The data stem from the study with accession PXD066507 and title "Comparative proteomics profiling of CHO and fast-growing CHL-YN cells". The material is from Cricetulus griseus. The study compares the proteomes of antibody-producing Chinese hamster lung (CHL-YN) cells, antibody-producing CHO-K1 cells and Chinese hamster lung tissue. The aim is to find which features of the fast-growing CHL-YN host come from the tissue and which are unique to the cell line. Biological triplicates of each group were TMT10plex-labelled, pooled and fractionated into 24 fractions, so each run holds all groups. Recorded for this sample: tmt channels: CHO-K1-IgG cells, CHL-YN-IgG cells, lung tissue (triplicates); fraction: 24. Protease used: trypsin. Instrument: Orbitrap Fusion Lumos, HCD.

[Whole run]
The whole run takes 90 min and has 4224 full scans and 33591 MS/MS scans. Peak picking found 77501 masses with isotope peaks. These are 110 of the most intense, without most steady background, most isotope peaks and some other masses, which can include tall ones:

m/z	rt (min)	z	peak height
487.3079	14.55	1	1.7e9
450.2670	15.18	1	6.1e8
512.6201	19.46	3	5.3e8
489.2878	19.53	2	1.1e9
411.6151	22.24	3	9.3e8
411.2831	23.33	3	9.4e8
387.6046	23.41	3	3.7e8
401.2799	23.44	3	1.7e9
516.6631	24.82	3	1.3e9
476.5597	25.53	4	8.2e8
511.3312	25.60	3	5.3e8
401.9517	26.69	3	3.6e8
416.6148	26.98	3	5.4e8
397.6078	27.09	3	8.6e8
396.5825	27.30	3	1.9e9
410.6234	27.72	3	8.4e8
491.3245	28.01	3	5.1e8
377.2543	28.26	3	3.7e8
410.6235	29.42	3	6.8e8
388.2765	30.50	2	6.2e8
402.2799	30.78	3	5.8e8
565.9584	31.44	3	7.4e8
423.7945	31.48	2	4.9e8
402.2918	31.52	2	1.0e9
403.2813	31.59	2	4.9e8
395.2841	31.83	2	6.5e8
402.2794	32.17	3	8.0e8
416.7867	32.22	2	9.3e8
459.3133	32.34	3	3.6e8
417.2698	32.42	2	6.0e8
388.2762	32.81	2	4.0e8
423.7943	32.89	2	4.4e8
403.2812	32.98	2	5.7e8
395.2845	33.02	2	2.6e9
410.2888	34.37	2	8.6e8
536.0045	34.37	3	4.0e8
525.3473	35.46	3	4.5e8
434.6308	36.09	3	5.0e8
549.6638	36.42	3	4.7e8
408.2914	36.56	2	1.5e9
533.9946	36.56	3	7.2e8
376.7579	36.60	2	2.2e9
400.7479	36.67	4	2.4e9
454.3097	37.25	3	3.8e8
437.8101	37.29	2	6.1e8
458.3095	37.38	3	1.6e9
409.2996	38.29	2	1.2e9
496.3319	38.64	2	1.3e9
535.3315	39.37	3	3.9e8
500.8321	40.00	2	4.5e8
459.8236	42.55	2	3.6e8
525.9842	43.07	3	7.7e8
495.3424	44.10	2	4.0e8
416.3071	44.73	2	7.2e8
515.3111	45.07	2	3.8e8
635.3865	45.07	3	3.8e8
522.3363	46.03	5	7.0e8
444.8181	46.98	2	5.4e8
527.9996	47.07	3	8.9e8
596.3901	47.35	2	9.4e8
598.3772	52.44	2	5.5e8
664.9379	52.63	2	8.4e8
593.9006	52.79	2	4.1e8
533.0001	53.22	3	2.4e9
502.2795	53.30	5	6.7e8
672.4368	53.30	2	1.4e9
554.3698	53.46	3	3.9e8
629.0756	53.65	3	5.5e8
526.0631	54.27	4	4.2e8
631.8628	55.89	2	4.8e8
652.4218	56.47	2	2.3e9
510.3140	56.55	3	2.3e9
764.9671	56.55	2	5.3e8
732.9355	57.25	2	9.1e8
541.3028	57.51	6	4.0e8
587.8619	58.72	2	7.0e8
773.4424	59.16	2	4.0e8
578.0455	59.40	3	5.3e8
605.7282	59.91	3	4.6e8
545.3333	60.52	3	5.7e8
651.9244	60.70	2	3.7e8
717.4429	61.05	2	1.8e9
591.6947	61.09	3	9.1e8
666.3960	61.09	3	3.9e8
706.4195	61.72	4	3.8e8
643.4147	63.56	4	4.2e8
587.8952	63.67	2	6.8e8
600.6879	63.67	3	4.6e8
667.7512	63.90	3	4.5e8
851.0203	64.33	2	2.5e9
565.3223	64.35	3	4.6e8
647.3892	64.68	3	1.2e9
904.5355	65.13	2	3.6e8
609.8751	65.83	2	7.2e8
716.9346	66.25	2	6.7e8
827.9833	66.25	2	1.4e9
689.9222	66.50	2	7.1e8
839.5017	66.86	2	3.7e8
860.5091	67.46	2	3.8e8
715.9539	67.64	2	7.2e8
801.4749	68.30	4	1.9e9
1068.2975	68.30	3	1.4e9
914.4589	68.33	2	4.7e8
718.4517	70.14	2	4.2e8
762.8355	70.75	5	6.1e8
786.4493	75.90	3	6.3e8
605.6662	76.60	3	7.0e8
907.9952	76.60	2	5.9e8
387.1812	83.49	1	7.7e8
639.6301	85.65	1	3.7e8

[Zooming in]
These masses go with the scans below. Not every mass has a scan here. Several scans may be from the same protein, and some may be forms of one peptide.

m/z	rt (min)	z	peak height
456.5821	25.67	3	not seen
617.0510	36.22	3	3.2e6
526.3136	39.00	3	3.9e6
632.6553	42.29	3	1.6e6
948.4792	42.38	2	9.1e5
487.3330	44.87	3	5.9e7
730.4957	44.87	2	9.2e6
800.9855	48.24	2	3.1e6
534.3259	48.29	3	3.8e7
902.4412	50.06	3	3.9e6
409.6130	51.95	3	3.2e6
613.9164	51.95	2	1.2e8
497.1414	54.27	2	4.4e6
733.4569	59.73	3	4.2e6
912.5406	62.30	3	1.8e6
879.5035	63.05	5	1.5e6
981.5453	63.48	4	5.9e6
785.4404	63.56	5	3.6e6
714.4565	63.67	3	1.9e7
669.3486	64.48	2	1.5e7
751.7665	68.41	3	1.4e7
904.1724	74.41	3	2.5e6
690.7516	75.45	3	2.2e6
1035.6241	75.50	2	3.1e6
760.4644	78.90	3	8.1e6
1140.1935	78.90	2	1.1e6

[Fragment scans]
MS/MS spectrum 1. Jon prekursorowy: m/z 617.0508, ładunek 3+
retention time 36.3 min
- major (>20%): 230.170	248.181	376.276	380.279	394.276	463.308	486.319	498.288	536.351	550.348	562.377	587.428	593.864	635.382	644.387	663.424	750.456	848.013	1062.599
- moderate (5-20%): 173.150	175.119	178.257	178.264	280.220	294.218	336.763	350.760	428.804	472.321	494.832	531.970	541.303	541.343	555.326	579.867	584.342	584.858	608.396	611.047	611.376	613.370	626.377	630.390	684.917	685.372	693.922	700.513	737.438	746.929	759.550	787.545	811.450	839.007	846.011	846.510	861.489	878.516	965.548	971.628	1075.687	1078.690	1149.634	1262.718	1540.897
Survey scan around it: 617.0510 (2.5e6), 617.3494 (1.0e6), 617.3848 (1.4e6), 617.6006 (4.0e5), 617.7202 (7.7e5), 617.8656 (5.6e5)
Top hit: (+229.16)-K(+229.16)LSPSQSTVSK(+229.16)
Confidence: 0.99
Lower-ranked matches: n/a
From: ATP-dependent RNA helicase (Ddx24, A0A8C2LMX8)
Ion assignments: 230.170 (tag ion) | 294.218 (b1++) | 350.760 (b2++) | 376.276 (y1+) | 394.276 (b3++) | 463.308 (y2+) | 486.319 (b5++) | 541.343 (b6-H2O++) | 550.348 (b6++) | 562.377 (y3+) | 584.858 (b7-H2O++) | 587.428 (b1+) | 593.864 (b7++) | 611.047 (precursor-H2O+++) | 611.376 (precursor-NH3+++) | 635.382 (b8-H2O++) | 644.387 (b8++) | 663.424 (y4+) | 684.917 (b9-H2O++) | 693.922 (b9++) | 700.513 (b2+) | 737.438 (b10++) | 750.456 (y5+) | 759.550 (a3+) | 787.545 (b3+) | 861.489 (y6-NH3+) | 878.516 (y6+) | 965.548 (y7+) | 971.628 (b5+) | 1062.599 (y8+) | 1149.634 (y9+) | 1262.718 (y10+)

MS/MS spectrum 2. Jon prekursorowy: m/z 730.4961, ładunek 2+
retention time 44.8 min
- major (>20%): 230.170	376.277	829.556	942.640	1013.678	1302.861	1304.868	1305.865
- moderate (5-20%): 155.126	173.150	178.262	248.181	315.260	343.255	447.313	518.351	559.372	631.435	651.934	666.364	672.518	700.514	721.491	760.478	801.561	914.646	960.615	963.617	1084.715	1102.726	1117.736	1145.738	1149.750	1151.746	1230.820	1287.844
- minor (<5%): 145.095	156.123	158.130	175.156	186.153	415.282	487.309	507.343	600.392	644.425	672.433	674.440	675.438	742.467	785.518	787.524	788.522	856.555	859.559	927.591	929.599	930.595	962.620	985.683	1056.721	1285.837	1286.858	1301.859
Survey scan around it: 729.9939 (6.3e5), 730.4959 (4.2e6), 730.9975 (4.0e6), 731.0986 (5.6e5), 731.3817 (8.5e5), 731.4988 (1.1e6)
Top hit: (+229.16)-IK(+229.16)EIAAK(+229.16)
Confidence: 0.90
Lower-ranked matches: (+229.16)-LK(+229.16)ELAAK(+229.16) (0.05)
From: Aldose reductase-related protein 2 (AKR1B8, O08782)
Ion assignments under the best match: 230.170 (tag ion) | 315.260 (a1+) | 343.255 (b1+) | 376.277 (y1+) | 447.313 (y2+) | 507.343 (b5++) | 518.351 (y3+) | 559.372 (y6++) | 600.392 (internal-K(+229.16)EI) | 631.435 (y4+) | 672.518 (a2+) | 700.514 (b2+) | 721.491 (precursor-H2O++) | 742.467 (y5-H2O+) | 760.478 (y5+) | 801.561 (a3+) | 829.556 (b3+) | 914.646 (a4+) | 942.640 (b4+) | 985.683 (a5+) | 1013.678 (b5+) | 1056.721 (a6+) | 1084.715 (b6+) | 1117.736 (y6+)

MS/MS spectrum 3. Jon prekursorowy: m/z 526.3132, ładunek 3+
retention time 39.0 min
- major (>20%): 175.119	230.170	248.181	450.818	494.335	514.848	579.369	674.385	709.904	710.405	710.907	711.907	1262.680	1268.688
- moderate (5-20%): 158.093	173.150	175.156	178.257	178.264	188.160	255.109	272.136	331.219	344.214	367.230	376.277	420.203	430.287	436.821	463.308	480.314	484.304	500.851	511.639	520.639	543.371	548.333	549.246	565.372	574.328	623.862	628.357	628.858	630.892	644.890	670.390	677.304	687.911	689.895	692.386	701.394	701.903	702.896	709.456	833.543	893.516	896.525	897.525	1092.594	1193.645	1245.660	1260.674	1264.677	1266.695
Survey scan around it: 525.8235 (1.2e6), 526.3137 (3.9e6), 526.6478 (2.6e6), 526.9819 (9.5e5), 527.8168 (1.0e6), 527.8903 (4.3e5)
Top hit: (+229.16)-TVLK(+229.16)QEMNR
Confidence: 0.99
Lower-ranked matches: n/a
From: N-alpha-acetyltransferase 15, NatA auxiliary subunit isoform X2 (Naa15, A0A8C2MAB8)
Ion assignments: 158.093 (y1-NH3+) | 175.119 (y1+) | 230.170 (tag ion) | 272.136 (y2-NH3+) | 331.219 (b1+) | 420.203 (y3+) | 430.287 (b2+) | 450.818 (b4++) | 514.848 (b5++) | 520.639 (precursor-NH3+++) | 543.371 (b3+) | 549.246 (y4+) | 574.328 (y7++) | 579.369 (b6++) | 623.862 (y8++) | 644.890 (b7++) | 677.304 (y5+)

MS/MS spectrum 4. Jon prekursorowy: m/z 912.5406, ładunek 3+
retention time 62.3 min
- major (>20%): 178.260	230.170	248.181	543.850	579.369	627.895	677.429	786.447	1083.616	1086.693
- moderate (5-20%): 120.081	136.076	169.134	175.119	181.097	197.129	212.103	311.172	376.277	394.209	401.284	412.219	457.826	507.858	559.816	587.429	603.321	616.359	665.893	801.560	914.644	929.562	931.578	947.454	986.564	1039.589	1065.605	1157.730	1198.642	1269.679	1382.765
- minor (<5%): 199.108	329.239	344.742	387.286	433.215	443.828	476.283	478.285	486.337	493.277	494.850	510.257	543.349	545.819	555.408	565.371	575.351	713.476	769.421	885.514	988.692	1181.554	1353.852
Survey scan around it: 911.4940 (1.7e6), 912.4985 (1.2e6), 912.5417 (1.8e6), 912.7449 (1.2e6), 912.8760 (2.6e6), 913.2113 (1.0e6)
Top hit: (+229.16)-K(+229.16)TLLGDAPVIADPTVPNVTVTR
Confidence: 0.99
Lower-ranked matches: n/a
From: Rho, GDP dissociation inhibitor beta (Arhgdib, A0A8C2LPW2)
Ion assignments: 169.134 (internal-PV-CO) | 175.119 (y1+) | 181.097 (internal-PT-H2O) | 197.129 (internal-PV) | 199.108 (internal-PT) | 212.103 (internal-PN) | 230.170 (tag ion) | 311.172 (internal-VPN) | 344.742 (b2++) | 401.284 (b3++) | 412.219 (internal-TVPN) | 457.826 (b4++) | 476.283 (y4+) | 486.337 (b5++) | 543.850 (b6++) | 575.351 (y5+) | 579.369 (b7++) | 587.429 (b1+) | 627.895 (b8++) | 677.429 (b9++) | 769.421 (y7-NH3+) | 786.447 (y7+) | 801.560 (b3+) | 885.514 (y8+) | 914.644 (b4+) | 986.564 (y9+) | 1065.605 (y10-H2O+) | 1083.616 (y10+) | 1086.693 (b6+) | 1157.730 (b7+) | 1198.642 (y11+) | 1269.679 (y12+) | 1353.852 (b9+) | 1382.765 (y13+)

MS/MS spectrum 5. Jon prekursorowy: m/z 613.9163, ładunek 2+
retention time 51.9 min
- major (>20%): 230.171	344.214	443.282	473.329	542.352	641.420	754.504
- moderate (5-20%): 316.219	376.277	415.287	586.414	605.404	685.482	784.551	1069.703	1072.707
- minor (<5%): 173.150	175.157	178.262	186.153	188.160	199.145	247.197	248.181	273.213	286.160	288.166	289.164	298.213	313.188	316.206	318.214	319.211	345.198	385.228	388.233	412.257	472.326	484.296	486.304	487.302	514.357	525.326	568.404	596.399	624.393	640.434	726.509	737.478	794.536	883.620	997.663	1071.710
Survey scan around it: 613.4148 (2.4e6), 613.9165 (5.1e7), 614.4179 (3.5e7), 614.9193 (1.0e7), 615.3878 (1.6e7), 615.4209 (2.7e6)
Top hit: (+229.16)-NVVVIPK(+229.16)
Confidence: 0.99
Lower-ranked matches: n/a
From: Aldose reductase-related protein 2 (AKR1B8, O08782)
Ion assignments: 199.145 (internal-VV) | 230.171 (tag ion) | 298.213 (internal-VVV) | 316.219 (a1+) | 344.214 (b1+) | 376.277 (y1+) | 415.287 (a2+) | 443.282 (b2+) | 473.329 (y2+) | 514.357 (a3+) | 525.326 (b3-NH3+) | 542.352 (b3+) | 568.404 (y3-H2O+) | 586.414 (y3+) | 605.404 (precursor-NH3++) | 624.393 (b4-NH3+) | 641.420 (b4+) | 685.482 (y4+) | 726.509 (a5+) | 737.478 (b5-NH3+) | 754.504 (b5+) | 784.551 (y5+) | 883.620 (y6+)

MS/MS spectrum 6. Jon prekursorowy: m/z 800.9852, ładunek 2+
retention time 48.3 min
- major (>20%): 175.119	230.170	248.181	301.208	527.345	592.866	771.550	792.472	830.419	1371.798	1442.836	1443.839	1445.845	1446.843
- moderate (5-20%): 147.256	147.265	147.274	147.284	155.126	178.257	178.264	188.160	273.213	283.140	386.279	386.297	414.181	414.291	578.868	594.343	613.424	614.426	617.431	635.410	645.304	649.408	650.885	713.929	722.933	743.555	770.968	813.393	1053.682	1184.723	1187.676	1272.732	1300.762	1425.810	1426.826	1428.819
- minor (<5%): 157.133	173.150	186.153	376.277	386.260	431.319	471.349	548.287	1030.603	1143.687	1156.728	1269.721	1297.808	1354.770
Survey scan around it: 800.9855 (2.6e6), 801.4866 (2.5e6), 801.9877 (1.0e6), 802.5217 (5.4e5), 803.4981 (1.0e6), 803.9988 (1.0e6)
Top hit: (+229.16)-ALK(+229.16)PANMLER
Confidence: 0.99
Lower-ranked matches: n/a
From: N-alpha-acetyltransferase 15, NatA auxiliary subunit isoform X2 (Naa15, A0A8C2MAB8)
Ion assignments: 175.119 (y1+) | 230.170 (tag ion) | 273.213 (a1+) | 283.140 (internal-PAN) | 301.208 (b1+) | 386.297 (a2+) | 414.181 (internal-PANM) | 414.291 (b2+) | 471.349 (internal-LK(+229.16)) | 527.345 (b6++) | 548.287 (y4+) | 592.866 (b7++) | 594.343 (y8++) | 645.304 (y5-NH3+) | 649.408 (b8++) | 650.885 (y9++) | 713.929 (b9++) | 743.555 (a3+) | 771.550 (b3+) | 792.472 (precursor-NH3++) | 813.393 (y7-NH3+) | 830.419 (y7+) | 1053.682 (b6+) | 1156.728 (a7+) | 1184.723 (b7+) | 1187.676 (y8+) | 1297.808 (b8+) | 1300.762 (y9+)

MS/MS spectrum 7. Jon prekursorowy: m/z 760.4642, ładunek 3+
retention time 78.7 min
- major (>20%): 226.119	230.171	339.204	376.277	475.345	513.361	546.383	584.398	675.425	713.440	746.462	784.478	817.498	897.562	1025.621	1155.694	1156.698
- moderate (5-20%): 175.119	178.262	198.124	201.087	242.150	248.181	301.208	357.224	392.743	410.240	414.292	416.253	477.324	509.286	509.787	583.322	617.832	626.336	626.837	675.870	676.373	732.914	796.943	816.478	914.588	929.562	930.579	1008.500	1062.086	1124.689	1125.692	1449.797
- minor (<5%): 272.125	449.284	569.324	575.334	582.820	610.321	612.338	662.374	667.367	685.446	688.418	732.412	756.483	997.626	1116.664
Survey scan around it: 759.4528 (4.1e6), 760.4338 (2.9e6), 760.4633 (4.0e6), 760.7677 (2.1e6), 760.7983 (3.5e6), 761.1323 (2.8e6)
Top hit: (+229.16)-ALVAEALQVPQLAAEAVK(+229.16)
Confidence: 0.99
Lower-ranked matches: n/a
From: H/ACA ribonucleoprotein complex subunit DKC1 (H671_xg20198, A0A061HVP3)
Ion assignments: 198.124 (internal-PQ-CO) | 201.087 (internal-AE) | 226.119 (internal-PQ) | 230.171 (tag ion) | 242.150 (internal-LQ) | 272.125 (internal-AEA) | 301.208 (b1+) | 339.204 (internal-PQL) | 376.277 (y1+) | 410.240 (internal-PQLA) | 414.292 (b2+) | 475.345 (y2+) | 513.361 (b3+) | 546.383 (y3+) | 584.398 (b4+) | 610.321 (internal-PQLAAE) | 675.425 (y4+) | 685.446 (a5+) | 713.440 (b5+) | 746.462 (y5+) | 756.483 (a6+) | 784.478 (b6+) | 817.498 (y6+) | 897.562 (b7+) | 930.579 (y7+) | 997.626 (a8+) | 1025.621 (b8+) | 1124.689 (b9+) | 1125.692 (b9+ isotope) | 1155.694 (y9+) | 1156.698 (y9+ isotope)

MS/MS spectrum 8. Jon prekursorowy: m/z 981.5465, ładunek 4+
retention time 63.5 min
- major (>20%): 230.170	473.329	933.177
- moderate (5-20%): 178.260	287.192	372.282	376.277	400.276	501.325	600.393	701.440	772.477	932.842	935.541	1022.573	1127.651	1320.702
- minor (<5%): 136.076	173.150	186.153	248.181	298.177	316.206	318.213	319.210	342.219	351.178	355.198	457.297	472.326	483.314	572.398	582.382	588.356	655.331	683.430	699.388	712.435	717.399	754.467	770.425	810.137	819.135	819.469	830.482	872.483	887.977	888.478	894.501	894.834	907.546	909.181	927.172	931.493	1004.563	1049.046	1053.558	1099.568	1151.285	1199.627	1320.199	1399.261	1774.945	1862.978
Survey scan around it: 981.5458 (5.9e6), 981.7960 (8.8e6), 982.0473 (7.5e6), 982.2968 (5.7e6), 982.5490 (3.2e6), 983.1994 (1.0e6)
Top hit: (+229.16)-GITVTAYSPLGSPNRPWAK(+229.16)PEDPSLLEDPK(+229.16)
Confidence: 0.99
Lower-ranked matches: n/a
From: Aldose reductase-related protein 2 (AKR1B8, O08782)
Ion assignments: 136.076 (immonium Y) | 230.170 (tag ion) | 287.192 (b1+) | 298.177 (internal-SPL) | 355.198 (internal-SPLG) | 372.282 (a2+) | 376.277 (y1+) | 400.276 (b2+) | 473.329 (y2+) | 483.314 (b3-H2O+) | 501.325 (b3+) | 572.398 (a4+) | 582.382 (b4-H2O+) | 588.356 (y3+) | 600.393 (b4+) | 655.331 (internal-PSLLED) | 683.430 (b5-H2O+) | 699.388 (y4-H2O+) | 701.440 (b5+) | 712.435 (internal-PWAK(+229.16)) | 717.399 (y4+) | 754.467 (b6-H2O+) | 772.477 (b6+) | 819.135 (b19+++) | 819.469 (b19+++ isotope) | 830.482 (y5+) | 872.483 (b15++) | 894.501 (b21+++) | 894.834 (b21+++ isotope) | 907.546 (a7+) | 932.842 (b22+++) | 933.177 (b22+++ isotope) | 935.541 (b7+) | 1004.563 (b8-H2O+) | 1022.573 (b8+) | 1127.651 (y8+)

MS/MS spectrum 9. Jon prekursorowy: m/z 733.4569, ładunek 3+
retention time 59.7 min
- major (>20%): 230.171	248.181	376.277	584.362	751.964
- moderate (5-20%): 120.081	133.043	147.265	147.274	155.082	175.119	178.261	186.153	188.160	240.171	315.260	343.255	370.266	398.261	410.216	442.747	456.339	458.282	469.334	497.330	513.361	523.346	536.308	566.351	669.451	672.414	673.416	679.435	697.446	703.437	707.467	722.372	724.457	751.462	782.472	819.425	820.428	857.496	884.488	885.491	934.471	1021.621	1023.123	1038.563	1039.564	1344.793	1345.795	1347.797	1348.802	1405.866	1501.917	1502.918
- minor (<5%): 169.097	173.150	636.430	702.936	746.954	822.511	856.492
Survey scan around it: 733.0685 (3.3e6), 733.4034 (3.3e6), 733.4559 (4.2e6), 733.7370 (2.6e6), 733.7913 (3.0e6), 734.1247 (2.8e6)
Top hit: (+229.16)-PAVSLPPK(+229.16)ENALFK(+229.16)
Confidence: 0.99
Lower-ranked matches: n/a
From: N-alpha-acetyltransferase 15, NatA auxiliary subunit isoform X2 (Naa15, A0A8C2MAB8)
Ion assignments: 120.081 (immonium F) | 230.171 (tag ion) | 370.266 (a2+) | 376.277 (y1+) | 398.261 (b2+) | 469.334 (a3+) | 497.330 (b3+) | 523.346 (y2+) | 566.351 (b4-H2O+) | 584.362 (b4+) | 636.430 (y3+) | 669.451 (a5+) | 679.435 (b5-H2O+) | 697.446 (b5+) | 702.936 (y8++) | 703.437 (y8++ isotope) | 707.467 (y4+) | 751.462 (y9++) | 1501.917 (y9+)

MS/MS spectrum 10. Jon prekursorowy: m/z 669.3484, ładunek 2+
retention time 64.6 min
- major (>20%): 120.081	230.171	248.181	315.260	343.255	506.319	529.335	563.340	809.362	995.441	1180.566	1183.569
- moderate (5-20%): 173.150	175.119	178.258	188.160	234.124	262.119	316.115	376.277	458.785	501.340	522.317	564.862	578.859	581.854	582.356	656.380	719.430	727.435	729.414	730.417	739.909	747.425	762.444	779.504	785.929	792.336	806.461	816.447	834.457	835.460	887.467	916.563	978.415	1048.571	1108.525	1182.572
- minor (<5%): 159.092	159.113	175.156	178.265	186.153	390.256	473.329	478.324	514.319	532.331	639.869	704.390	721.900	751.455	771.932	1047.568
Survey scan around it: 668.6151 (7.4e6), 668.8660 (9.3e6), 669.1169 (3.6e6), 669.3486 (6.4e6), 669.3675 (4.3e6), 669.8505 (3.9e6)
Top hit: (+229.16)-LWPTC(+57.02)FER
Confidence: 0.99
Lower-ranked matches: n/a
From: Aldose reductase-related protein 2 (AKR1B8, O08782)
Ion assignments: 120.081 (immonium F) | 159.092 (immonium W) | 175.119 (y1+) | 230.171 (tag ion) | 315.260 (a1+) | 343.255 (b1+) | 501.340 (a2+) | 529.335 (b2+) | 727.435 (b4+) | 792.336 (y6-NH3+) | 809.362 (y6+) | 887.467 (b5+) | 978.415 (y7-NH3+) | 995.441 (y7+)

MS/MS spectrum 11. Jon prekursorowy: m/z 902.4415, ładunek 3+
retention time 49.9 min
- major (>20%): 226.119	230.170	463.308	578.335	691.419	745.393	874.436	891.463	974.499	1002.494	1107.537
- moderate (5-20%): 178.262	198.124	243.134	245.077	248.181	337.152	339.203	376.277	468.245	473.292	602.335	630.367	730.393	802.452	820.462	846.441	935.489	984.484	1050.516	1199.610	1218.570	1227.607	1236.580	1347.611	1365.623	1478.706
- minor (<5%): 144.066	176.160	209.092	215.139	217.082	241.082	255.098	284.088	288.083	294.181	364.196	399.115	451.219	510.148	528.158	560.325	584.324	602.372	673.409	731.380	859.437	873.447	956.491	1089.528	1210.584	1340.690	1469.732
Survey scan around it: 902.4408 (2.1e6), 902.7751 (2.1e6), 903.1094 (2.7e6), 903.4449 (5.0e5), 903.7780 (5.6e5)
Top hit: (+42.01)-TEK(+229.16)DEQPQLEEGDDELDSK(+229.16)
Confidence: 0.99
Lower-ranked matches: n/a
From: Rho, GDP dissociation inhibitor beta (Arhgdib, A0A8C2LPW2)
Ion assignments: 144.066 (b1+) | 198.124 (internal-QP-CO) | 215.139 (internal-LE-CO) | 217.082 (internal-DE-CO) | 226.119 (internal-QP) | 230.170 (tag ion) | 243.134 (internal-LE) | 245.077 (internal-DE) | 255.098 (b2-H2O+) | 288.083 (internal-GDD) | 339.203 (internal-PQL) | 364.196 (b4-H2O++) | 376.277 (y1+) | 463.308 (y2+) | 468.245 (y6++) | 473.292 (internal-K(+229.16)D) | 560.325 (y3-H2O+) | 578.335 (y3+) | 584.324 (internal-EK(+229.16)D-H2O) | 602.335 (internal-EK(+229.16)D) | 602.372 (a3+) | 630.367 (b3+) | 673.409 (y4-H2O+) | 691.419 (y4+) | 730.393 (internal-K(+229.16)DEQ) | 731.380 (internal-EK(+229.16)DE) | 745.393 (b4+) | 802.452 (y5-H2O+) | 820.462 (y5+) | 846.441 (a5+) | 874.436 (b5+) | 935.489 (y6+) | 974.499 (a6+) | 984.484 (b6-H2O+) | 1002.494 (b6+) | 1050.516 (y7+) | 1089.528 (y8-H2O+) | 1107.537 (y8+) | 1199.610 (a8+) | 1210.584 (b8-NH3+) | 1218.570 (y9-H2O+) | 1227.607 (b8+) | 1236.580 (y9+) | 1340.690 (b9+) | 1347.611 (y10-H2O+) | 1365.623 (y10+) | 1469.732 (b10+) | 1478.706 (y11+)

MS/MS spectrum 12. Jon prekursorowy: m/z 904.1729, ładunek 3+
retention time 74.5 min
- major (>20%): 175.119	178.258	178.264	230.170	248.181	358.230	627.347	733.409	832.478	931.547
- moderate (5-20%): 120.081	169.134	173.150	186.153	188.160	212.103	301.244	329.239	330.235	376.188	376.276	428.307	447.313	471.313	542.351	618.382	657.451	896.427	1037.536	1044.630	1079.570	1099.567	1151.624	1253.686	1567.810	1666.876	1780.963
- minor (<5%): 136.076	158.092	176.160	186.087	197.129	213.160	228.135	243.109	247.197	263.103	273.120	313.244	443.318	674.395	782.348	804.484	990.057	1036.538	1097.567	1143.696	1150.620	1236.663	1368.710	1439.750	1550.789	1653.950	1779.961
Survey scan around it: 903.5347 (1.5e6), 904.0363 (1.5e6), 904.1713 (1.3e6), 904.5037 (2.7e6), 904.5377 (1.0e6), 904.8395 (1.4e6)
Top hit: (+229.16)-QLFDVVIVQADK(+229.16)PNFFTDR
Confidence: 0.99
Lower-ranked matches: n/a
From: 5'-nucleotidase domain containing 2 (Nt5dc2, A0A8C2QP27)
Ion assignments: 120.081 (immonium F) | 158.092 (y1-NH3+) | 175.119 (y1+) | 212.103 (internal-PN) | 213.160 (internal-VI) | 228.135 (internal-VQ) | 230.170 (tag ion) | 263.103 (internal-FD) | 273.120 (y2-NH3+) | 330.235 (a1+) | 358.230 (b1+) | 376.188 (internal-LFD) | 443.318 (a2+) | 471.313 (b2+) | 618.382 (b3+) | 627.347 (y8++) | 733.409 (b4+) | 782.348 (y6-NH3+) | 804.484 (a5+) | 832.478 (b5+) | 896.427 (y7+) | 931.547 (b6+) | 1044.630 (b7+) | 1143.696 (b8+) | 1236.663 (y8-NH3+) | 1253.686 (y8+) | 1368.710 (y9+) | 1439.750 (y10+) | 1550.789 (y11-NH3+) | 1567.810 (y11+) | 1666.876 (y12+) | 1779.961 (y13+) | 1780.963 (y13+ isotope)

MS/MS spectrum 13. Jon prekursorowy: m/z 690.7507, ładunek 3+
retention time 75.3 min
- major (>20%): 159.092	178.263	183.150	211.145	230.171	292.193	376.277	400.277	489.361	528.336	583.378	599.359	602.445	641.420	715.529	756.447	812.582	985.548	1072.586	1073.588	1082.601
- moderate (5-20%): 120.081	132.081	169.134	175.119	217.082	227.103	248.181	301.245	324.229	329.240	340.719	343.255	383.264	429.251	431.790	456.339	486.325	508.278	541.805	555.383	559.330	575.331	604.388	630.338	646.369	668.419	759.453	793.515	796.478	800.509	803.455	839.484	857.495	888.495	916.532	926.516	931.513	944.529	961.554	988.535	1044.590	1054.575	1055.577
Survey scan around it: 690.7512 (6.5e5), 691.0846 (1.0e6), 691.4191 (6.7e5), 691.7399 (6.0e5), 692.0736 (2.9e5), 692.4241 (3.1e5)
Top hit: (+229.16)-VAQLDTSQWPLLLK(+229.16)
Confidence: 0.99
Lower-ranked matches: n/a
From: H/ACA ribonucleoprotein complex subunit DKC1 (H671_xg20198, A0A061HVP3)
Ion assignments: 159.092 (immonium W) | 183.150 (internal-PL-CO) | 211.145 (internal-PL) | 217.082 (internal-DT) | 230.171 (tag ion) | 301.245 (a1+) | 324.229 (internal-PLL) | 329.240 (b1+) | 376.277 (y1+) | 400.277 (b2+) | 489.361 (y2+) | 528.336 (b3+) | 602.445 (y3+) | 641.420 (b4+) | 715.529 (y4+) | 756.447 (b5+) | 812.582 (y5+) | 839.484 (b6-H2O+) | 857.495 (b6+) | 916.532 (a7+) | 926.516 (b7-H2O+) | 944.529 (b7+) | 1044.590 (a8+) | 1054.575 (b8-H2O+) | 1055.577 (b8-H2O+ isotope) | 1072.586 (b8+) | 1073.588 (b8+ isotope)
Probable co-eluting peptide: (+229.16)-ISEMIQGLATPVDLK(+229.16)/3 at m/z 691.74, with 559.330 (b3+) | 604.388 (y3+) | 800.509 (y5+) | 803.455 (b5+) | 931.513 (b6+) | 988.535 (b7+)

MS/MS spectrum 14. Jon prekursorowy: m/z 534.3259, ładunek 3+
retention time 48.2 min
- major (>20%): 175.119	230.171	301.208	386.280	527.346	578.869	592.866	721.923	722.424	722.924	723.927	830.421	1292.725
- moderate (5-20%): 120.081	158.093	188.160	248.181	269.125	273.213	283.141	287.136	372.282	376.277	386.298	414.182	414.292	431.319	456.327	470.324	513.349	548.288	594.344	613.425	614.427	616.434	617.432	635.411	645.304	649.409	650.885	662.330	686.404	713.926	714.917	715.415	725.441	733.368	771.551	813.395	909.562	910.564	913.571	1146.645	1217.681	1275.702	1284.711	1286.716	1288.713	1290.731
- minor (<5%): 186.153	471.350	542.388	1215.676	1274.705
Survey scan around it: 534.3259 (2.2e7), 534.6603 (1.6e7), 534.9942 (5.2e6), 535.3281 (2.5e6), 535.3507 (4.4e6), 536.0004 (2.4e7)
The same neutral mass as scan 6, in a different charge state and at about the same time. The peaks in common include that scan's b7++, b8++, b9++, y1+, y4+, y7+, y8++ and y9++.
Top hit: (+229.16)-ALK(+229.16)PANMLER
Confidence: 0.99
Lower-ranked matches: n/a
From: N-alpha-acetyltransferase 15, NatA auxiliary subunit isoform X2 (Naa15, A0A8C2MAB8)
Ion assignments: 158.093 (y1-NH3+) | 175.119 (y1+) | 230.171 (tag ion) | 273.213 (a1+) | 283.141 (internal-PAN) | 287.136 (y2-NH3+) | 301.208 (b1+) | 386.280 (b3++) | 386.298 (a2+) | 414.182 (internal-PANM) | 414.292 (b2+) | 470.324 (b5++) | 471.350 (internal-LK(+229.16)) | 527.346 (b6++) | 548.288 (y4+) | 592.866 (b7++) | 594.344 (y8++) | 645.304 (y5-NH3+) | 649.409 (b8++) | 650.885 (y9++) | 662.330 (y5+) | 713.926 (b9++) | 733.368 (y6+) | 771.551 (b3+) | 813.395 (y7-NH3+) | 830.421 (y7+)

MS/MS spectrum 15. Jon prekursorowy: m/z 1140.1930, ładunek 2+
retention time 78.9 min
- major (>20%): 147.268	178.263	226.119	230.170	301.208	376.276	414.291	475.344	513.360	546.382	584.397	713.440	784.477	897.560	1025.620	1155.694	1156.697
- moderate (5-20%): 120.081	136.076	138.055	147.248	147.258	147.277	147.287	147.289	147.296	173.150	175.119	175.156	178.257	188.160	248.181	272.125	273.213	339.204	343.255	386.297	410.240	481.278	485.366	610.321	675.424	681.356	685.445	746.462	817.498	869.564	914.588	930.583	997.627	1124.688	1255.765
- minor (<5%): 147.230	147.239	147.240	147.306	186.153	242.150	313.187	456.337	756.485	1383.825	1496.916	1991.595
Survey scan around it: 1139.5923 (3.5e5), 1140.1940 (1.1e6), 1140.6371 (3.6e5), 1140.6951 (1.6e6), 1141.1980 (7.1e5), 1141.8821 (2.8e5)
The same neutral mass as scan 7, at another charge and at about the same time. Shared peaks include that scan's y1+, y2+, y3+, y4+, y5+, y6+, y7+ and y9+.
Top hit: (+229.16)-ALVAEALQVPQLAAEAVK(+229.16)
Confidence: 0.99
Lower-ranked matches: n/a
From: H/ACA ribonucleoprotein complex subunit DKC1 (H671_xg20198, A0A061HVP3)
Ion assignments: 226.119 (internal-PQ) | 230.170 (tag ion) | 242.150 (internal-LQ) | 272.125 (internal-AEA) | 273.213 (a1+) | 301.208 (b1+) | 313.187 (internal-ALQ) | 339.204 (internal-PQL) | 376.276 (y1+) | 386.297 (a2+) | 410.240 (internal-PQLA) | 414.291 (b2+) | 475.344 (y2+) | 481.278 (internal-PQLAA) | 485.366 (a3+) | 513.360 (b3+) | 546.382 (y3+) | 584.397 (b4+) | 610.321 (internal-PQLAAE) | 675.424 (y4+) | 685.445 (a5+) | 713.440 (b5+) | 746.462 (y5+) | 756.485 (a6+) | 784.477 (b6+) | 817.498 (y6+) | 869.564 (a7+) | 897.560 (b7+) | 930.583 (y7+) | 997.627 (a8+) | 1025.620 (b8+) | 1124.688 (b9+) | 1155.694 (y9+) | 1156.697 (y9+ isotope)

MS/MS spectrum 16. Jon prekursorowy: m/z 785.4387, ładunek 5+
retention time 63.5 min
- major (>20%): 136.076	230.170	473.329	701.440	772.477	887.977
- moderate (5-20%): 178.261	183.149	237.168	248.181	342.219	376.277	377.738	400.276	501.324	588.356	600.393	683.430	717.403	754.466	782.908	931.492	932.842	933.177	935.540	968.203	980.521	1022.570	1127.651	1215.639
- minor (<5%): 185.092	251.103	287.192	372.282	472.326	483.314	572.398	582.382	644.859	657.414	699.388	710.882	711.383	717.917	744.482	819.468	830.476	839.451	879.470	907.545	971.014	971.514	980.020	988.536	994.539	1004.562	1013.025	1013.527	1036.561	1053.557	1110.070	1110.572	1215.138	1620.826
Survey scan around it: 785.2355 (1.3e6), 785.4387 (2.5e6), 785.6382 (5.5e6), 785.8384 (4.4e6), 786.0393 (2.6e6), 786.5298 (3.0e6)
The same neutral mass as scan 8, in a different charge state and at about the same time. The peaks in common include scan 8's b8+, b22+++, y1+, y2+, y3+, y4+, y5+ and y8+.
Top hit: (+229.16)-GITVTAYSPLGSPNRPWAK(+229.16)PEDPSLLEDPK(+229.16)
Confidence: 0.90
Lower-ranked matches: n/a
From: Aldose reductase-related protein 2 (AKR1B8, O08782)
Ion assignments: 136.076 (immonium Y) | 185.092 (internal-SP) | 230.170 (tag ion) | 237.168 (y2++) | 251.103 (internal-YS) | 287.192 (b1+) | 372.282 (a2+) | 376.277 (y1+) | 400.276 (b2+) | 473.329 (y2+) | 483.314 (b3-H2O+) | 501.324 (b3+) | 572.398 (a4+) | 582.382 (b4-H2O+) | 588.356 (y3+) | 600.393 (b4+) | 683.430 (b5-H2O+) | 699.388 (y4-H2O+) | 701.440 (b5+) | 717.403 (y4+) | 744.482 (a6+) | 754.466 (b6-H2O+) | 772.477 (b6+) | 830.476 (y5+) | 907.545 (a7+) | 932.842 (b22+++) | 933.177 (b22+++ isotope) | 935.540 (b7+) | 1004.562 (b8-H2O+) | 1022.570 (b8+) | 1127.651 (y8+)

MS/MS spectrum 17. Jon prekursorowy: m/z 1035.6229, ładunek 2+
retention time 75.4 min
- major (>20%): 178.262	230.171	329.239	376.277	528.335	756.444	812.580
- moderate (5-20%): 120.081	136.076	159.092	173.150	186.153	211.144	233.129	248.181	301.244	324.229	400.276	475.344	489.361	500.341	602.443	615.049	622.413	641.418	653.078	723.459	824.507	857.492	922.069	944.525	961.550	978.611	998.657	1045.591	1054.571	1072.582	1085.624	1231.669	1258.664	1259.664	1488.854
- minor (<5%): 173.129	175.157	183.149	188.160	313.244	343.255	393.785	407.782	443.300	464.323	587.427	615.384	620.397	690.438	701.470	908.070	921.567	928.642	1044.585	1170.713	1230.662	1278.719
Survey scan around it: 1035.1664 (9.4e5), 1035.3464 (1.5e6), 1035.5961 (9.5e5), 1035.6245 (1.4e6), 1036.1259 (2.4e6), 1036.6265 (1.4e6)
Same neutral mass as scan 13, in a different charge state and at about the same time. The peaks in common include that scan's b5+, b6+, b7+, b8+, y1+, y2+, y3+ and y5+.
Top hit: (+229.16)-VAQLDTSQWPLLLK(+229.16)
Confidence: 0.99
Lower-ranked matches: n/a
From: H/ACA ribonucleoprotein complex subunit DKC1 (H671_xg20198, A0A061HVP3)
Ion assignments: 159.092 (immonium W) | 183.149 (internal-PL-CO) | 211.144 (internal-PL) | 230.171 (tag ion) | 301.244 (a1+) | 324.229 (internal-PLL) | 329.239 (b1+) | 376.277 (y1+) | 400.276 (b2+) | 489.361 (y2+) | 500.341 (a3+) | 528.335 (b3+) | 602.443 (y3+) | 641.418 (b4+) | 756.444 (b5+) | 812.580 (y5+) | 857.492 (b6+) | 944.525 (b7+) | 998.657 (y6+) | 1044.585 (a8+) | 1045.591 (a8+ isotope) | 1054.571 (b8-H2O+) | 1072.582 (b8+) | 1230.662 (a9+) | 1231.669 (a9+ isotope) | 1258.664 (b9+) | 1259.664 (b9+ isotope)

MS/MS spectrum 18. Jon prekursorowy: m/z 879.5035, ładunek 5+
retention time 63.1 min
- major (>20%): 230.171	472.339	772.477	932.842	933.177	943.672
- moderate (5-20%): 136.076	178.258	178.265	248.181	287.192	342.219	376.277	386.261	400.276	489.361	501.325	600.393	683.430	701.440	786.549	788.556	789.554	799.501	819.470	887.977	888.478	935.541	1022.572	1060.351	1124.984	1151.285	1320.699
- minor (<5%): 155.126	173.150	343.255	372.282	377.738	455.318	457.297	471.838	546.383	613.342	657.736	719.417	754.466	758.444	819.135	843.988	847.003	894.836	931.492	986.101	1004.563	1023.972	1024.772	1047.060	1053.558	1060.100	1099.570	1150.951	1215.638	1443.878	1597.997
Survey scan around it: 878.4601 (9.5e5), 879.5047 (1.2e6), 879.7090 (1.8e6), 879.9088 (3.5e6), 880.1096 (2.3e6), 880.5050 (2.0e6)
Relative to scan 16, this peptide measures about 470.32 Da heavier. The peaks in common include that scan's b3+, b4+, b5+, b6+, b7+, b8+, b22+++ and y1+. Moved by the same mass, divided by the ion's charge: that scan's y2+ to 943.672 (y4+ here), y2++ to 472.339 (y4++ here), y8+ to 1597.997 (y10+ here).
Top hit: (+229.16)-GITVTAYSPLGSPNRPWAK(+229.16)PEDPSLLEDPK(+229.16)IK(+229.16)
Confidence: 0.90
Lower-ranked matches: n/a
From: Aldose reductase-related protein 2 (AKR1B8, O08782)
Ion assignments: 136.076 (immonium Y) | 230.171 (tag ion) | 287.192 (b1+) | 372.282 (a2+) | 376.277 (y1+) | 400.276 (b2+) | 455.318 (internal-K(+229.16)P) | 472.339 (y4++) | 489.361 (y2+) | 501.325 (b3+) | 600.393 (b4+) | 683.430 (b5-H2O+) | 701.440 (b5+) | 754.466 (b6-H2O+) | 772.477 (b6+) | 799.501 (y10++) | 819.135 (b19+++) | 819.470 (b19+++ isotope) | 932.842 (b22+++) | 933.177 (b22+++ isotope) | 935.541 (b7+) | 943.672 (y4+) | 1004.563 (b8-H2O+) | 1022.572 (b8+) | 1150.951 (b28+++) | 1151.285 (b28+++ isotope) | 1597.997 (y10+)

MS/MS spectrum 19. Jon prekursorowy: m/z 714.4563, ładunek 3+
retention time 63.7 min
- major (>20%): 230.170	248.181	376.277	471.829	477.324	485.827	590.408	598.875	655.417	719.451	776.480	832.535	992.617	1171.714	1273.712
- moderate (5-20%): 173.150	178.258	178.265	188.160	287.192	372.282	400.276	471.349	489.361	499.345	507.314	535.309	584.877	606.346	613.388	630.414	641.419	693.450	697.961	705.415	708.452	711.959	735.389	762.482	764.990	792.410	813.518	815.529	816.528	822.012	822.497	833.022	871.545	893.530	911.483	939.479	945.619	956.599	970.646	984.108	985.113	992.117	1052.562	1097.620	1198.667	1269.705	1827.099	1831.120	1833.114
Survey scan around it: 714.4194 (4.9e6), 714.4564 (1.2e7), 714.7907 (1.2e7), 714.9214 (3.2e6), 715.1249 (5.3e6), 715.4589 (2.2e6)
Top hit: (+229.16)-GLVNK(+229.16)PELLELTK(+229.16)
Confidence: 0.99
Lower-ranked matches: n/a
From: Arpin (LOC100753100, A0A8C2MW47)
Ion assignments: 230.170 (tag ion) | 287.192 (b1+) | 372.282 (a2+) | 376.277 (y1+) | 400.276 (b2+) | 471.349 (a3+) | 477.324 (y2+) | 485.827 (b5++) | 499.345 (b3+) | 590.408 (y3+) | 598.875 (b7++) | 613.388 (b4+) | 655.417 (b8++) | 708.452 (precursor-H2O+++) | 711.959 (b9++) | 719.451 (y4+) | 764.990 (y9++) | 776.480 (b10++) | 822.012 (y10++) | 832.535 (y5+) | 833.022 (b11++) | 871.545 (y11++) | 945.619 (y6+) | 970.646 (b5+) | 1171.714 (y8+)

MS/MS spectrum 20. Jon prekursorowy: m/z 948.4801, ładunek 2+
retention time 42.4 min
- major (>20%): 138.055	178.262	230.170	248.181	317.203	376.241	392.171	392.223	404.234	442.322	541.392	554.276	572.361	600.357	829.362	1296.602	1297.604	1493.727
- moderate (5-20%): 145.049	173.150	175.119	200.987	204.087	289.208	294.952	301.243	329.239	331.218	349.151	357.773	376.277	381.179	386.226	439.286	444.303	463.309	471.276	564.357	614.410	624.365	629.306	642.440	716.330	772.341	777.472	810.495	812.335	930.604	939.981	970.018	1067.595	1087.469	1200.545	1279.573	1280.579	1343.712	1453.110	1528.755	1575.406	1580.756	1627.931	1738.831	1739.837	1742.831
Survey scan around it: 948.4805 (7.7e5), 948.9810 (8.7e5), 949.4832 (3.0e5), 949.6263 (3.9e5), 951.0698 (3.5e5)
Top hit: (+229.16)-SSPVPLQEGPGPEGC(+57.02)R
Confidence: 0.99
Lower-ranked matches: n/a
From: Coronin (H671_7g18649, A0A061HW82)
Ion assignments: 175.119 (y1+) | 230.170 (tag ion) | 289.208 (a1+) | 317.203 (b1+) | 376.241 (a2+) | 381.179 (internal-PGPE) | 386.226 (b2-H2O+) | 392.171 (y3+) | 404.234 (b2+) | 572.361 (a4+) | 600.357 (b4+) | 772.341 (y7+) | 810.495 (b6+) | 812.335 (y8-NH3+) | 829.362 (y8+) | 1067.595 (b8+) | 1279.573 (y12-NH3+) | 1280.579 (y12-NH3+ isotope) | 1296.602 (y12+)

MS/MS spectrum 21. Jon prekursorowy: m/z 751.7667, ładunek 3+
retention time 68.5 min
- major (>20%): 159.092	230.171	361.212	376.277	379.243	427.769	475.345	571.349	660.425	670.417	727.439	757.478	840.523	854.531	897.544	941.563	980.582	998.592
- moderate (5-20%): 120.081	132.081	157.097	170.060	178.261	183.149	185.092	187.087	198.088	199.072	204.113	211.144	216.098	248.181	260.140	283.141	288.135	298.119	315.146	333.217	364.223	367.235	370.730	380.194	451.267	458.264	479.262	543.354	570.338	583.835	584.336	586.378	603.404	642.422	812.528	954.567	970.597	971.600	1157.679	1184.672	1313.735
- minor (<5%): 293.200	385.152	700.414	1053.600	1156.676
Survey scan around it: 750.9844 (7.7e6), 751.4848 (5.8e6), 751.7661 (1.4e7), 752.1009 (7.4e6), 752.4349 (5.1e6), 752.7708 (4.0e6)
Top hit: (+229.16)-MPIVGLGTWQSPPGQVK(+229.16)
Confidence: 0.99
Lower-ranked matches: n/a
From: Aldose reductase-related protein 2 (AKR1B8, O08782)
Ion assignments: 157.097 (internal-VG) | 159.092 (immonium W) | 183.149 (internal-PI-CO) | 185.092 (internal-SP) | 198.088 (internal-QS-H2O) | 211.144 (internal-PI) | 216.098 (internal-QS) | 230.171 (tag ion) | 260.140 (internal-TW-CO) | 283.141 (internal-PGQ) | 288.135 (internal-TW) | 315.146 (internal-WQ) | 333.217 (a1+) | 361.212 (b1+) | 367.235 (internal-PIVG) | 370.730 (y5-NH3++) | 376.277 (y1+) | 379.243 (y5++) | 380.194 (internal-PPGQ) | 427.769 (y6++) | 458.264 (b2+) | 475.345 (y2+) | 479.262 (internal-PPGQV) | 543.354 (a3+) | 571.349 (b3+) | 586.378 (y3-NH3+) | 603.404 (y3+) | 642.422 (a4+) | 660.425 (y4+) | 670.417 (b4+) | 727.439 (b5+) | 757.478 (y5+) | 812.528 (a6+) | 840.523 (b6+) | 854.531 (y6+) | 897.544 (b7+) | 941.563 (y7+) | 970.597 (a8+) | 971.600 (a8+ isotope) | 980.582 (b8-H2O+) | 998.592 (b8+) | 1156.676 (a9+) | 1157.679 (a9+ isotope) | 1184.672 (b9+)

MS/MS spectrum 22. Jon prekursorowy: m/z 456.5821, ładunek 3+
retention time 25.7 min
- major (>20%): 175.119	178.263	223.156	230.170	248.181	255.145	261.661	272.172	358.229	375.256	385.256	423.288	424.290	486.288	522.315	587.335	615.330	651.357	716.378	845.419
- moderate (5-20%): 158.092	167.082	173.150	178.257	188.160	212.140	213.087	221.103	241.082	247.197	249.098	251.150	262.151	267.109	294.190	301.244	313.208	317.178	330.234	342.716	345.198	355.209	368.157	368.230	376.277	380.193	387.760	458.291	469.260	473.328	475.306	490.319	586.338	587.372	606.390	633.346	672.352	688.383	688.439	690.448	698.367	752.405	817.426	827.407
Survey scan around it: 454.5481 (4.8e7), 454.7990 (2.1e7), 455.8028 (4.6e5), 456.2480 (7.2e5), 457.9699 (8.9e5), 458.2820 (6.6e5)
Top hit: (+229.16)-QQETEHLPR with an M+1 precursor
Confidence: 0.99
Lower-ranked matches: n/a
From: Myosin-15-like protein (H671_4g11865, A0A061I5I0)
Ion assignments: 158.092 (y1-NH3+) | 175.119 (y1+) | 223.156 (internal-HL-CO) | 230.170 (tag ion) | 249.098 (internal-EH-H2O) | 251.150 (internal-HL) | 255.145 (y2-NH3+) | 261.661 (y4++) | 267.109 (internal-EH) | 272.172 (y2+) | 317.178 (y5-H2O++) | 330.234 (a1+) | 358.229 (b1+) | 368.157 (internal-TEH) | 368.230 (y3-NH3+) | 380.193 (internal-EHL) | 385.256 (y3+) | 458.291 (a2+) | 469.260 (b2-NH3+) | 486.288 (b2+) | 522.315 (y4+) | 587.335 (a3+) | 615.330 (b3+) | 633.346 (y5-H2O+) | 651.357 (y5+) | 688.383 (a4+) | 698.367 (b4-H2O+) | 716.378 (b4+) | 752.405 (y6+) | 817.426 (a5+) | 827.407 (b5-H2O+) | 845.419 (b5+)

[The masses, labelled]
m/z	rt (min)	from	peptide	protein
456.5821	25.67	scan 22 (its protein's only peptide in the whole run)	(+229.16)-QQETEHLPR with an M+1 precursor	Myosin-15-like protein (A0A061I5I0) (rests on one peptide)
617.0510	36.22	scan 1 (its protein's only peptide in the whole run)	(+229.16)-K(+229.16)LSPSQSTVSK(+229.16)	Ddx24 (rests on one peptide)
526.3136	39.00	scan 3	(+229.16)-TVLK(+229.16)QEMNR	Naa15
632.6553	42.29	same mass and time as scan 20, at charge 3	(+229.16)-SSPVPLQEGPGPEGC(+57.02)R	Coronin (A0A061HW82)
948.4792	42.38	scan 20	(+229.16)-SSPVPLQEGPGPEGC(+57.02)R	Coronin (A0A061HW82)
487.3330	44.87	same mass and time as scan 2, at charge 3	(+229.16)-IK(+229.16)EIAAK(+229.16)	AKR1B8
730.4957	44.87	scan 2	(+229.16)-IK(+229.16)EIAAK(+229.16)	AKR1B8
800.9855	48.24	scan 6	(+229.16)-ALK(+229.16)PANMLER	Naa15
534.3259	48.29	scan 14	(+229.16)-ALK(+229.16)PANMLER	Naa15
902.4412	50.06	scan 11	(+42.01)-TEK(+229.16)DEQPQLEEGDDELDSK(+229.16)	Arhgdib
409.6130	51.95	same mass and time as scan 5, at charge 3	(+229.16)-NVVVIPK(+229.16)	AKR1B8
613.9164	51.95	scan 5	(+229.16)-NVVVIPK(+229.16)	AKR1B8
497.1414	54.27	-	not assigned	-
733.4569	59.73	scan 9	(+229.16)-PAVSLPPK(+229.16)ENALFK(+229.16)	Naa15
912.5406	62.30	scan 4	(+229.16)-K(+229.16)TLLGDAPVIADPTVPNVTVTR	Arhgdib
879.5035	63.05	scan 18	(+229.16)-GITVTAYSPLGSPNRPWAK(+229.16)PEDPSLLEDPK(+229.16)IK(+229.16)	AKR1B8
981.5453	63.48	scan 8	(+229.16)-GITVTAYSPLGSPNRPWAK(+229.16)PEDPSLLEDPK(+229.16)	AKR1B8
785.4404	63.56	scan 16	(+229.16)-GITVTAYSPLGSPNRPWAK(+229.16)PEDPSLLEDPK(+229.16)	AKR1B8
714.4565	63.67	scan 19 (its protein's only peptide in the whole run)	(+229.16)-GLVNK(+229.16)PELLELTK(+229.16)	Arpin (A0A8C2MW47) (rests on one peptide)
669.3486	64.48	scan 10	(+229.16)-LWPTC(+57.02)FER	AKR1B8
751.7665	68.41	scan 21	(+229.16)-MPIVGLGTWQSPPGQVK(+229.16)	AKR1B8
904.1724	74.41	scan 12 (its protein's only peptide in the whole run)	(+229.16)-QLFDVVIVQADK(+229.16)PNFFTDR	Nt5dc2 (rests on one peptide)
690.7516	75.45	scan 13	(+229.16)-VAQLDTSQWPLLLK(+229.16)	H/ACA ribonucleoprotein complex subunit DKC1 (A0A061HVP3)
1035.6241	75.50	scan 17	(+229.16)-VAQLDTSQWPLLLK(+229.16)	H/ACA ribonucleoprotein complex subunit DKC1 (A0A061HVP3)
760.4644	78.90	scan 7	(+229.16)-ALVAEALQVPQLAAEAVK(+229.16)	H/ACA ribonucleoprotein complex subunit DKC1 (A0A061HVP3)
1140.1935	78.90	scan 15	(+229.16)-ALVAEALQVPQLAAEAVK(+229.16)	H/ACA ribonucleoprotein complex subunit DKC1 (A0A061HVP3)

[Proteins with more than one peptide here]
- Scans 2, 5, 8, 10, 16, 18 and 21: 6 peptides of Aldose reductase-related protein 2 (AKR1B8, O08782). These scans cover residues 13-29, 79-86, 204-240 and 257-263 of its 316 residues.
- Scans 3, 6, 9 and 14: 3 peptides of N-alpha-acetyltransferase 15, NatA auxiliary subunit isoform X2 (Naa15, A0A8C2MAB8). These scans cover residues 2-15, 267-276 and 731-739 of its 865 residues.
- Scans 4 and 11: 2 peptides of Rho, GDP dissociation inhibitor beta (Arhgdib, A0A8C2LPW2). These scans cover residues 2-20 and 49-70 of its 200 residues.
- Scans 7, 13, 15 and 17: 2 peptides of H/ACA ribonucleoprotein complex subunit DKC1 (H671_xg20198, A0A061HVP3). These scans cover residues 54-67 and 436-453 of its 523 residues.